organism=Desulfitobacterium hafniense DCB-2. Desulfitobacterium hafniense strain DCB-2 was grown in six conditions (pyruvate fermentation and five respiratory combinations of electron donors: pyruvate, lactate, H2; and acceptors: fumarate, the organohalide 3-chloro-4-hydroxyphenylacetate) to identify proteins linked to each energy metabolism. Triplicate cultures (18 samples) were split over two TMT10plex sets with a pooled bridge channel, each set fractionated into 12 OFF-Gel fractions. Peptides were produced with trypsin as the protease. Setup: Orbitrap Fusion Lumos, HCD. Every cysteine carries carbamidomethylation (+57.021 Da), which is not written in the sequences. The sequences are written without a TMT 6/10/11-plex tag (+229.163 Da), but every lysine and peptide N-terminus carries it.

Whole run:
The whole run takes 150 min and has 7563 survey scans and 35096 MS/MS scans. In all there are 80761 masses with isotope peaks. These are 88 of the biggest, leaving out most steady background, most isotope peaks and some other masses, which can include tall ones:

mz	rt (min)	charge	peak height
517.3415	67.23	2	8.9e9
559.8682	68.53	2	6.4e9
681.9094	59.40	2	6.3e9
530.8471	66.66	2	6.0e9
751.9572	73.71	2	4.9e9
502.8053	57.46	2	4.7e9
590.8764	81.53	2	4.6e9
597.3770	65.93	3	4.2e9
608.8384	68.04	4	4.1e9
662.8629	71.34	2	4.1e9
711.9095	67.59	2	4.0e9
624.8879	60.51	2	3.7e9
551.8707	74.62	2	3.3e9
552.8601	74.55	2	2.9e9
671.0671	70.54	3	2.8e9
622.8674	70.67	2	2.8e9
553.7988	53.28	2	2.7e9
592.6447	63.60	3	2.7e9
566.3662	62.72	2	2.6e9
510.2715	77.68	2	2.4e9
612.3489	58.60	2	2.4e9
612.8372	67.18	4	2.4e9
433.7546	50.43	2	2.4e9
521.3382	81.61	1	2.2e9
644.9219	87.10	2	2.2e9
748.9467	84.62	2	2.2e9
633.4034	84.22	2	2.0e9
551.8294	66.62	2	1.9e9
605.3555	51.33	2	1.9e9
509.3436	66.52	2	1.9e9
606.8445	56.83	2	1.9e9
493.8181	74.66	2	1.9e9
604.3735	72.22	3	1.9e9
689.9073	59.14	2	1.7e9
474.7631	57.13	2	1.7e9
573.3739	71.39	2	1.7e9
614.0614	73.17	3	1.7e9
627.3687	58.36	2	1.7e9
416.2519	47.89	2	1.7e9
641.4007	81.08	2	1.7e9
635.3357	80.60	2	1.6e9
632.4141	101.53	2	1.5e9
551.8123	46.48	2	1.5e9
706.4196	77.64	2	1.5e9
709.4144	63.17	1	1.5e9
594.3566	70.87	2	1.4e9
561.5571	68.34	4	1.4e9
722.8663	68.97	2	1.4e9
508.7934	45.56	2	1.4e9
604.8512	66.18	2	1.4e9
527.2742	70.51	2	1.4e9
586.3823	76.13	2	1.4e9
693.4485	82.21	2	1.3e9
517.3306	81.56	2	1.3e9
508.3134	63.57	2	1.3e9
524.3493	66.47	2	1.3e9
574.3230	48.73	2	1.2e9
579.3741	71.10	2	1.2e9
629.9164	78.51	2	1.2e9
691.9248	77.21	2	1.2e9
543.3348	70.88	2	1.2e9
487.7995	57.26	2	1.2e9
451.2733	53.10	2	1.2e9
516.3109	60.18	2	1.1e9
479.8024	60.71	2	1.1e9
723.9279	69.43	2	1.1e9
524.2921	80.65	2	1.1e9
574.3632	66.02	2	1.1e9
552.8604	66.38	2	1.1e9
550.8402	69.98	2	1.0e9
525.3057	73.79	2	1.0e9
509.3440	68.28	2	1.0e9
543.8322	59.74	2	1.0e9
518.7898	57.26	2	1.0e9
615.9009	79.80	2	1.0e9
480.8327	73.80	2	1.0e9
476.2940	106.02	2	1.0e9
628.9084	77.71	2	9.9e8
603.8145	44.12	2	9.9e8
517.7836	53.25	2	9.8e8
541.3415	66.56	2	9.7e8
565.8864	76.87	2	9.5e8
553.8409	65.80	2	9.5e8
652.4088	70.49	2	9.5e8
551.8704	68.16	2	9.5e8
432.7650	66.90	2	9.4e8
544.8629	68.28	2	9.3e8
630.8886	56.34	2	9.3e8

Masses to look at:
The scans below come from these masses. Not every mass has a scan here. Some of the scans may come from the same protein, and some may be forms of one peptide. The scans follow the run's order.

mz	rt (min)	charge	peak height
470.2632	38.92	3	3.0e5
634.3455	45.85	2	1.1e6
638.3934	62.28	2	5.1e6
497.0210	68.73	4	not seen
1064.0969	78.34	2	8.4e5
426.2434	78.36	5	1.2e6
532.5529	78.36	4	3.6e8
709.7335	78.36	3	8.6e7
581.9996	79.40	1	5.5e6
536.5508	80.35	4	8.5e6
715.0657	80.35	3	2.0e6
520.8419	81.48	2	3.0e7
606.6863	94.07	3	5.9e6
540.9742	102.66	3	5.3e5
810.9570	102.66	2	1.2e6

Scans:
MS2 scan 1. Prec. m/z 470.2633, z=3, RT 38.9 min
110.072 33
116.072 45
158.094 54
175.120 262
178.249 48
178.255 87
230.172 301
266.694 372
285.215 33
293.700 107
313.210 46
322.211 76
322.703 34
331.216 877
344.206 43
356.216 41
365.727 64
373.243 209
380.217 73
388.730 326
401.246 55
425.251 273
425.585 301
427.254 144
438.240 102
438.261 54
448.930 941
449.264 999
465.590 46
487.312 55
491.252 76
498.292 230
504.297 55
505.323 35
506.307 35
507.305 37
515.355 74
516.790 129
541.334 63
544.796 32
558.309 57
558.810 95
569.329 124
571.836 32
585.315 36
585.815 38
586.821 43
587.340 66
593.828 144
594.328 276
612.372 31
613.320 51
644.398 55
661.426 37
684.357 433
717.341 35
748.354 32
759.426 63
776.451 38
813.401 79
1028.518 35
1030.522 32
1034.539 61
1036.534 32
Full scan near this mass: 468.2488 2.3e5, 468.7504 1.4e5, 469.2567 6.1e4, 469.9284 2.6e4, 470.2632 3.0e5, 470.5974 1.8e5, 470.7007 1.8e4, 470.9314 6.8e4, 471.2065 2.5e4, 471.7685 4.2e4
Peptide call: M(+15.99)NAAN(+0.98)EKR (prob. 0.99)
Protein: Small ribosomal subunit protein uS19 (rpsS, B8G1X0)
Fragment matches: y1-NH3 at 158.094, y1 at 175.120, cleaved tag at 230.172, y2++ at 266.694, y3-H2O++ at 322.211, y3-NH3++ at 322.703, y3++ at 331.216, y4-NH3++ at 380.217, y4++ at 388.730, b2-CH4SO at 427.254, parent-CH4SO+++ at 448.930, parent-CH4SO+++ 13C at 449.264, b2 at 491.252, b3-CH4SO at 498.292, y2-NH3 at 515.355, y7++ at 516.790, b4-CH4SO at 569.329, y3-NH3 at 644.398, y3 at 661.426, b5-CH4SO at 684.357, b5 at 748.354, y4-NH3 at 759.426, y4 at 776.451, b6-CH4SO at 813.401

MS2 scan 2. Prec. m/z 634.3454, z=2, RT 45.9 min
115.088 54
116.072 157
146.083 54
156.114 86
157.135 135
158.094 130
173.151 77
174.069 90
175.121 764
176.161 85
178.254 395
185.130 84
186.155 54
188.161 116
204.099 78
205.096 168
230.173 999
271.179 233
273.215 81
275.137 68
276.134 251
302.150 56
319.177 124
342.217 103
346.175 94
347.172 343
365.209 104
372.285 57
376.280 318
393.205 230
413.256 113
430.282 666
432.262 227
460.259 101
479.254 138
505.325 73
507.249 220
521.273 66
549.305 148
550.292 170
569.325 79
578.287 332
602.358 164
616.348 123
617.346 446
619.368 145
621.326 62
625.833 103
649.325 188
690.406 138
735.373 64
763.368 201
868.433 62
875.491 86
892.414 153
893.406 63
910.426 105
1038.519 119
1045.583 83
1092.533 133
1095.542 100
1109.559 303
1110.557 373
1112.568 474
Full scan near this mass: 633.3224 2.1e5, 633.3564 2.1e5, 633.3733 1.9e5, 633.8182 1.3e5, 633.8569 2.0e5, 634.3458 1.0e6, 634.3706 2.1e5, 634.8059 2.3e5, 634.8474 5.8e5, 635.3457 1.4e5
Peptide call: M(+31.99)NAANEK (prob. 0.90)
Protein: Small ribosomal subunit protein uS19 (rpsS, B8G1X0)
Fragment matches: cleaved tag at 230.173, a1 at 365.209, y1 at 376.280, b1 at 393.205, a2 at 479.254, y2 at 505.325, b2 at 507.249, a3 at 550.292, b3 at 578.287, y3 at 619.368, a4 at 621.326, parent-NH3++ at 625.833, b4 at 649.325, y4 at 690.406, a5 at 735.373, b5 at 763.368, y6 at 875.491, b6 at 892.414

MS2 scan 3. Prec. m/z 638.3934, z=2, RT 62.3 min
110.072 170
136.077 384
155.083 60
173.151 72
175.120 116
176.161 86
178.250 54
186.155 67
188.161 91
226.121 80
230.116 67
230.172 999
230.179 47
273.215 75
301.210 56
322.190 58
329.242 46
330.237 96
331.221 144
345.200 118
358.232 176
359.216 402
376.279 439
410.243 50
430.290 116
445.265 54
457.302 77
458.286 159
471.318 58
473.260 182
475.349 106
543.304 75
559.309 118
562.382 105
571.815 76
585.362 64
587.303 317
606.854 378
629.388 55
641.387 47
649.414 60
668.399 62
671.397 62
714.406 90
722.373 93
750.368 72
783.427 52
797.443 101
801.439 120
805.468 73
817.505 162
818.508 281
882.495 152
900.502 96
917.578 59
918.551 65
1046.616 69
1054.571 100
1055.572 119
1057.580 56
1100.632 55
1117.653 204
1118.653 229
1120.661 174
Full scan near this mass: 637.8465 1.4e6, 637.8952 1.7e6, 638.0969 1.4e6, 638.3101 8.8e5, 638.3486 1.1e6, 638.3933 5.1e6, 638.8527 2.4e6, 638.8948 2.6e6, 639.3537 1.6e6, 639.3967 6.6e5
Peptide call: QLNESVK (prob. 0.99)
Protein: Formamidopyrimidine-DNA glycosylase (Dhaf_0761, B8FW39)
Fragment matches: cleaved tag at 230.172, a1 at 330.237, b1 at 358.232, y1 at 376.279, b2 at 471.318, y2 at 475.349, y3 at 562.382, b3 at 585.362, parent-H2O++ at 629.388, b4 at 714.406, b5-H2O at 783.427, b5 at 801.439, y5 at 805.468, b6-H2O at 882.495, b6 at 900.502, y6 at 918.551

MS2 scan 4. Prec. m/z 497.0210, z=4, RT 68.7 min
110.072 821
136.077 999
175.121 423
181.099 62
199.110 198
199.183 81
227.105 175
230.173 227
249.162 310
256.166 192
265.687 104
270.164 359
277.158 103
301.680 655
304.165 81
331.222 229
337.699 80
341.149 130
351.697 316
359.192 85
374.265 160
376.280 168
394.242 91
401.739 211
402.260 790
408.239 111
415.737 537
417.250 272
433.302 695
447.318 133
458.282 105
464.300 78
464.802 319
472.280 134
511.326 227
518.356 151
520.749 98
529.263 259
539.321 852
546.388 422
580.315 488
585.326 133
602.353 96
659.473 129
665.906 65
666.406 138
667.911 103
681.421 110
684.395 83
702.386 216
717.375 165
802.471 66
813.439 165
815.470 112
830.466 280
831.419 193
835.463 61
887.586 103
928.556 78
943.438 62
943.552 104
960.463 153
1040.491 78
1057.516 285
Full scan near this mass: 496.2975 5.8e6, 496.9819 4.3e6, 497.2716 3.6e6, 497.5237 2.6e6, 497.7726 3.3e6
Peptide call: TAHYILPENHYLER (prob. 0.99)
Protein: Formate dehydrogenase (Dhaf_1509, B8FP36)
Fragment matches: imm(H) at 110.072, imm(Y) at 136.077, y1 at 175.121, int(PE-CO) at 199.110, int(PE) at 227.105, cleaved tag at 230.173, int(YI-CO) at 249.162, b3++ at 270.164, int(YI) at 277.158, y2 at 304.165, b1 at 331.222, int(PEN) at 341.149, b4++ at 351.697, y5++ at 359.192, a2 at 374.265, b2 at 402.260, b5++ at 408.239, y3 at 417.250, a3 at 511.326, y8-NH3++ at 520.749, y8++ at 529.263, b3 at 539.321, y4 at 580.315, b4 at 702.386, y5 at 717.375, b5 at 815.470, y6 at 831.419, b6 at 928.556, y7-NH3 at 943.438, y7 at 960.463, y8-NH3 at 1040.491, y8 at 1057.516

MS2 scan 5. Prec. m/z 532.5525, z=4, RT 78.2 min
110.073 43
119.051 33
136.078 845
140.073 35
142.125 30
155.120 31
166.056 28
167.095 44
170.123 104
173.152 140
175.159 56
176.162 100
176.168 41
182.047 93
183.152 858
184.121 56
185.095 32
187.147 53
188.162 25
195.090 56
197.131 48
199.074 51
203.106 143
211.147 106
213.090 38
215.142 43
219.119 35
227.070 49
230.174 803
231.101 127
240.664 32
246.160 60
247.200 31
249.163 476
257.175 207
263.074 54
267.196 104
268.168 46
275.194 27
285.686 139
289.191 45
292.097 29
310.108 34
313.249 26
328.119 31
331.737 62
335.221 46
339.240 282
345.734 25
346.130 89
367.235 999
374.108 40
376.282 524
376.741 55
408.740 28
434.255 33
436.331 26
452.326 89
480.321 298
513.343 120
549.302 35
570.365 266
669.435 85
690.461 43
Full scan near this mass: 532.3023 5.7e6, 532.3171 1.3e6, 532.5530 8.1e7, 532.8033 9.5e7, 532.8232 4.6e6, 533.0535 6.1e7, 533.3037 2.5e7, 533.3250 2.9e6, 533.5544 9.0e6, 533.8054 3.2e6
Peptide call: HIPIYITEDM(+15.99)VGHK (prob. 0.99)
Protein: Small ribosomal subunit protein uS19 (rpsS, B8G1X0)
Fragment matches: imm(H) at 110.073, imm(Y) at 136.078, int(GH-CO) at 167.095, int(IP-CO) at 183.152, b1++ at 184.121, int(IT-CO) at 187.147, int(GH) at 195.090, int(IT-H2O) at 197.131, int(TE-CO) at 203.106, int(IP) at 211.147, int(TE-H2O) at 213.090, int(IT) at 215.142, cleaved tag at 230.174, int(TE) at 231.101, b2++ at 240.664, y2++ at 257.175, int(DM(+15.99)) at 263.074, y3++ at 285.686, b3++ at 289.191, int(TED-H2O) at 328.119, y4++ at 335.221, a1 at 339.240, b4++ at 345.734, int(TED) at 346.130, b1 at 367.235, y1 at 376.282, y5-CH4SO++ at 376.741, y5++ at 408.740, a2 at 452.326, b2 at 480.321, y2 at 513.343, y3 at 570.365, y4 at 669.435, b4 at 690.461

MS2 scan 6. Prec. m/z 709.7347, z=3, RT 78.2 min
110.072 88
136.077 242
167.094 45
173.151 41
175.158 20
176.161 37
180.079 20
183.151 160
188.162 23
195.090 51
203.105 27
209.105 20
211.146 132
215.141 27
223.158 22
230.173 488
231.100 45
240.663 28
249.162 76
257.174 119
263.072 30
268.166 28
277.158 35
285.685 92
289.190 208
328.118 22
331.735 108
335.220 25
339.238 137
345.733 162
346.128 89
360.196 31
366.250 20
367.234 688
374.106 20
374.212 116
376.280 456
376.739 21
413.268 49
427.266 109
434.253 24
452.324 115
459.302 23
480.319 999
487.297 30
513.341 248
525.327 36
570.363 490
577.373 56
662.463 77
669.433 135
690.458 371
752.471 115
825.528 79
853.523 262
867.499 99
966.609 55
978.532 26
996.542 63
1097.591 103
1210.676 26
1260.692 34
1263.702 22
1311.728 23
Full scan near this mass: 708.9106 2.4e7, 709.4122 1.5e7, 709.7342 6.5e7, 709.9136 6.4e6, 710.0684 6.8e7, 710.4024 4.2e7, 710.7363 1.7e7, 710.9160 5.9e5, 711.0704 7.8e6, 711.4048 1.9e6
Same neutral mass as scan 5, in a different charge state and at about the same time. Recurring here: scan 5's b4++, y1, y2, y2++, y3, y3++, y4 and y4++.
Peptide call: HIPIYITEDM(+15.99)VGHK (prob. 0.99)
Protein: Small ribosomal subunit protein uS19 (rpsS, B8G1X0)
Fragment matches: imm(H) at 110.072, imm(Y) at 136.077, int(GH-CO) at 167.094, int(IP-CO) at 183.151, int(GH) at 195.090, int(TE-CO) at 203.105, int(IP) at 211.146, int(IT) at 215.141, cleaved tag at 230.173, int(TE) at 231.100, b2++ at 240.663, int(IY-CO) at 249.162, y2++ at 257.174, int(DM(+15.99)) at 263.072, int(IY) at 277.158, y3++ at 285.685, b3++ at 289.190, int(TED-H2O) at 328.118, y4++ at 335.220, a1 at 339.238, b4++ at 345.733, int(TED) at 346.128, b1 at 367.234, int(PIY) at 374.212, y1 at 376.280, b5++ at 427.266, a2 at 452.324, b2 at 480.319, int(IPIY) at 487.297, y2 at 513.341, b7-H2O++ at 525.327, y3 at 570.363, b3 at 577.373, a4 at 662.463, y4 at 669.433, b4 at 690.458, y5-CH4SO at 752.471, a5 at 825.528, b5 at 853.523, y6-CH4SO at 867.499, b6 at 966.609, y7-CH4SO at 996.542, y8-CH4SO at 1097.591, y9-CH4SO at 1210.676, b9 at 1311.728

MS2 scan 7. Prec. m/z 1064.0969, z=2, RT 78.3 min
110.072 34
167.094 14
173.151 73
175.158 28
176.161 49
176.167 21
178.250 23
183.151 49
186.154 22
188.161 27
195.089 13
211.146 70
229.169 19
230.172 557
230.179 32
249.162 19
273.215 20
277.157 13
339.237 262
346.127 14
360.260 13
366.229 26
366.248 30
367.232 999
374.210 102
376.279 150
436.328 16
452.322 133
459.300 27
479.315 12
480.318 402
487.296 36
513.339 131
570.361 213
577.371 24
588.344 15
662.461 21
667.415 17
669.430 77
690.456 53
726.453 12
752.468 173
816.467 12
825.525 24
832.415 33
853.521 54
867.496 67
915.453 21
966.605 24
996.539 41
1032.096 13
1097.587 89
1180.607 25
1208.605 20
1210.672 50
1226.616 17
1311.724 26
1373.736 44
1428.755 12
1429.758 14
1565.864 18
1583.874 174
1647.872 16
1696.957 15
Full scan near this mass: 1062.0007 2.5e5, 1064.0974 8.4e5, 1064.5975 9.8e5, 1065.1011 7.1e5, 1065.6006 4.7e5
The same neutral mass as scan 5, in a different charge state and at about the same time. Recurring here: scan 5's b1, b2, b4, y1, y2, y3 and y4.
Peptide call: HIPIYITEDM(+15.99)VGHK (prob. 0.99)
Protein: Small ribosomal subunit protein uS19 (rpsS, B8G1X0)
Fragment matches: imm(H) at 110.072, int(GH-CO) at 167.094, int(IP-CO) at 183.151, int(GH) at 195.089, int(IP) at 211.146, cleaved tag at 230.172, int(IY-CO) at 249.162, int(IY) at 277.157, a1 at 339.237, int(TED) at 346.127, b1 at 367.232, int(PIY) at 374.210, y1 at 376.279, a2 at 452.322, b2 at 480.318, int(IPIY) at 487.296, y2 at 513.339, y3 at 570.361, b3 at 577.371, int(PIYIT) at 588.344, a4 at 662.461, y4 at 669.430, b4 at 690.456, y5-CH4SO at 752.468, y5 at 816.467, a5 at 825.525, b5 at 853.521, y6-CH4SO at 867.496, b6 at 966.605, y7-CH4SO at 996.539, parent-CH4SO++ at 1032.096, y8-CH4SO at 1097.587, y9-CH4SO at 1210.672, b9 at 1311.724, y10-CH4SO at 1373.736, y12-CH4SO at 1583.874, y12 at 1647.872, y13-CH4SO at 1696.957

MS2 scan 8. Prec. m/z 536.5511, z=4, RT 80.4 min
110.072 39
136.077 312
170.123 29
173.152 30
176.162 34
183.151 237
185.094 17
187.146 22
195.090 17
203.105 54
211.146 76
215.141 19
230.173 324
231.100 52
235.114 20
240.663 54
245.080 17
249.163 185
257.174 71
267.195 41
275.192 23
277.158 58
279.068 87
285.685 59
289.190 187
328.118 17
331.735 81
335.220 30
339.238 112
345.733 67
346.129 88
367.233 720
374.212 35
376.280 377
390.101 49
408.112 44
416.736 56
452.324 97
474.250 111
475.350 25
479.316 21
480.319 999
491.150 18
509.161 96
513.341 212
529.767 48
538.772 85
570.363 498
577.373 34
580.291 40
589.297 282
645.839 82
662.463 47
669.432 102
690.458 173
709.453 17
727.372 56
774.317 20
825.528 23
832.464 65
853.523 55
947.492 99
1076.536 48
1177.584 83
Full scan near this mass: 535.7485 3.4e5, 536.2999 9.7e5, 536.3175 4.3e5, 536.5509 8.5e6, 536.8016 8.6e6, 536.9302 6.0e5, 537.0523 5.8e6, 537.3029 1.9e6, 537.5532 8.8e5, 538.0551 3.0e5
Against scan 6, this peptide measures about 15.99 Da heavier. Shared peaks include scan 6's b5, y1, y2, y2++, y3, y3++, y4 and y4++.
Peptide call: HIPIYITEDM(+31.99)VGHK (prob. 0.90)
Protein: Small ribosomal subunit protein uS19 (rpsS, B8G1X0)
Fragment matches: imm(H) at 110.072, imm(Y) at 136.077, int(IP-CO) at 183.151, int(IT-CO) at 187.146, int(GH) at 195.090, int(TE-CO) at 203.105, int(IP) at 211.146, int(IT) at 215.141, cleaved tag at 230.173, int(TE) at 231.100, b2++ at 240.663, int(ED) at 245.080, int(IY-CO) at 249.163, y2++ at 257.174, int(IY) at 277.158, int(DM(+31.99)) at 279.068, y3++ at 285.685, b3++ at 289.190, int(TED-H2O) at 328.118, y4++ at 335.220, a1 at 339.238, b4++ at 345.733, int(TED) at 346.129, b1 at 367.233, int(PIY) at 374.212, y1 at 376.280, int(EDM(+31.99)-H2O) at 390.101, int(EDM(+31.99)) at 408.112, y5++ at 416.736, a2 at 452.324, y6++ at 474.250, b2 at 480.319, int(TEDM(+31.99)) at 509.161, y2 at 513.341, y7-H2O++ at 529.767, y7++ at 538.772, y3 at 570.363, b3 at 577.373, y8-H2O++ at 580.291, y8++ at 589.297, y9++ at 645.839, a4 at 662.463, y4 at 669.432, b4 at 690.458, y10++ at 727.372, a5 at 825.528, y5 at 832.464, b5 at 853.523, y6 at 947.492, y7 at 1076.536, y8 at 1177.584

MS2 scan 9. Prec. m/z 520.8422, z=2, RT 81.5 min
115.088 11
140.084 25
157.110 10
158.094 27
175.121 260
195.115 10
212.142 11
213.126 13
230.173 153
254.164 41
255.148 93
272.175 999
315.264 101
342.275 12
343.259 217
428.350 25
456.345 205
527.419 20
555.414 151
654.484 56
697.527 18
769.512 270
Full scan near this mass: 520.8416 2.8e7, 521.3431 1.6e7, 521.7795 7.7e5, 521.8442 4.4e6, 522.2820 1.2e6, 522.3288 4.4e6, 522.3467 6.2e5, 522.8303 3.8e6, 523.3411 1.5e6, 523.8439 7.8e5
Peptide call: IIVVDPR (prob. 0.80); or LIVVDPR (prob. 0.15)
Mass alone cannot separate the I and L versions.
Protein: Formate dehydrogenase (Dhaf_1509, B8FP36)
Fragment matches for the leading candidate: y1-H2O at 157.110, y1-NH3 at 158.094, y1 at 175.121, cleaved tag at 230.173, y2-H2O at 254.164, y2-NH3 at 255.148, y2 at 272.175, a1 at 315.264, b1 at 343.259, a2 at 428.350, b2 at 456.345, a3 at 527.419, b3 at 555.414, b4 at 654.484, b5 at 769.512

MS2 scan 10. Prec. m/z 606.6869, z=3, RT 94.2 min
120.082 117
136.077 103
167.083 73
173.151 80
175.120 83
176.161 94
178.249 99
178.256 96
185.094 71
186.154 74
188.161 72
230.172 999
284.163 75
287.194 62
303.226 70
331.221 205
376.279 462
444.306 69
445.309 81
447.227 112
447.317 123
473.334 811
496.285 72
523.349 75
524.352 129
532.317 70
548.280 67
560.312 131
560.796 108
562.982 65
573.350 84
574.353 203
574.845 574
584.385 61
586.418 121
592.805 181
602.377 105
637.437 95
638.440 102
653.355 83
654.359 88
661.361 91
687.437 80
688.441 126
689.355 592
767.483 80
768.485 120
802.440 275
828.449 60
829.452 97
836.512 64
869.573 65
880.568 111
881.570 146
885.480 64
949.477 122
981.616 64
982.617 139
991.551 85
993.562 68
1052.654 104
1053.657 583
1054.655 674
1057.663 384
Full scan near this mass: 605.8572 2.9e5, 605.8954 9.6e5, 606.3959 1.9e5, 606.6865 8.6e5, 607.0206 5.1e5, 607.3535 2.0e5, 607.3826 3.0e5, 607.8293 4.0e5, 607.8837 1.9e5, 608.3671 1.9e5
Peptide call: GCIELM(+15.99)PSVLPK (prob. 0.99)
Protein: Formate dehydrogenase (Dhaf_1509, B8FP36)
Fragment matches: cleaved tag at 230.172, int(PSV) at 284.163, b1 at 287.194, y1 at 376.279, b2 at 447.227, y2 at 473.334, a3 at 532.317, b3 at 560.312, y3 at 586.418, a4 at 661.361, b4 at 689.355, b5 at 802.440, y6 at 869.573, b6-CH4SO at 885.480, b6 at 949.477

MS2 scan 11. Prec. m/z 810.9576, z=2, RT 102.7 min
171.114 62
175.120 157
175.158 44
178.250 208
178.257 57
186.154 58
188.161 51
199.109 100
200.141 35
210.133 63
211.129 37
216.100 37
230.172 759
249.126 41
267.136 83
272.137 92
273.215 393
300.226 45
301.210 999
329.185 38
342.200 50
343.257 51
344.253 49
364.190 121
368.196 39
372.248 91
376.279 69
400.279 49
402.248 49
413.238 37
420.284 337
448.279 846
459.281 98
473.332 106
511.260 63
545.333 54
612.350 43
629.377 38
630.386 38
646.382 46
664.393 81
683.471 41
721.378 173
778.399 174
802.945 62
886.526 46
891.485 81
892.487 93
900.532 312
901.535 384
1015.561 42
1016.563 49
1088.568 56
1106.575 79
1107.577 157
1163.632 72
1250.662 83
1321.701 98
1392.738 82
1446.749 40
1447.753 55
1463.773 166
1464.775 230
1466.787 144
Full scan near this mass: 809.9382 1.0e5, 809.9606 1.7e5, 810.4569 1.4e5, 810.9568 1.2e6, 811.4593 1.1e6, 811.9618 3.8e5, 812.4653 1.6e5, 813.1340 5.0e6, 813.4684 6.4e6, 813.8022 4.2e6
Peptide call: AASFDGLTNILNR (prob. 0.99)
Protein: Diguanylate cyclase (Dhaf_1751, B8FPY3)
Fragment matches: y1 at 175.120, cleaved tag at 230.172, y2-NH3 at 272.137, a1 at 273.215, b1 at 301.210, int(LTN) at 329.185, a2 at 344.253, b2 at 372.248, y3 at 402.248, b3 at 459.281, y5-NH3 at 612.350, y5 at 629.377, b5 at 721.378, b6 at 778.399, b7 at 891.485, y8 at 900.532, y9 at 1015.561, y9 13C at 1016.563, b9-H2O at 1088.568, b9 at 1106.575

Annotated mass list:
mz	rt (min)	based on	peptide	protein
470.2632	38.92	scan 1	M(+15.99)NAAN(+0.98)EKR	rpsS
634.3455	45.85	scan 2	M(+31.99)NAANEK	rpsS
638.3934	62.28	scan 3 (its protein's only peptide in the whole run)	QLNESVK	Formamidopyrimidine-DNA glycosylase (B8FW39) (rests on one peptide)
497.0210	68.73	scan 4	TAHYILPENHYLER	Formate dehydrogenase (B8FP36)
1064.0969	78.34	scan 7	HIPIYITEDM(+15.99)VGHK	rpsS
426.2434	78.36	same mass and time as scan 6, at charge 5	HIPIYITEDM(+15.99)VGHK	rpsS
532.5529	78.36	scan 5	HIPIYITEDM(+15.99)VGHK	rpsS
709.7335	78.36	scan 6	HIPIYITEDM(+15.99)VGHK	rpsS
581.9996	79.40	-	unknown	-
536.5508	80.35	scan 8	HIPIYITEDM(+31.99)VGHK	rpsS
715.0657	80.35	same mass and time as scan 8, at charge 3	HIPIYITEDM(+31.99)VGHK	rpsS
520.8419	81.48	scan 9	IIVVDPR (I or L uncertain)	Formate dehydrogenase (B8FP36)
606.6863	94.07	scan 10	GCIELM(+15.99)PSVLPK	Formate dehydrogenase (B8FP36)
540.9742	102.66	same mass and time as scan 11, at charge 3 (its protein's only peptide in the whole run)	AASFDGLTNILNR	Diguanylate cyclase (B8FPY3) (rests on one peptide)
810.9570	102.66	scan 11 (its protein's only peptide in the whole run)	AASFDGLTNILNR	Diguanylate cyclase (B8FPY3) (rests on one peptide)

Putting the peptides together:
- Scans 1, 2, 5, 6, 7 and 8: 3 peptides of Small ribosomal subunit protein uS19 (rpsS, B8G1X0). These scans cover residues 22-29 and 57-70 of its 93 residues.
- Scans 4, 9 and 10: 3 peptides of Formate dehydrogenase (Dhaf_1509, B8FP36). These scans cover residues 227-233, 460-473 and 550-561 of its 732 residues.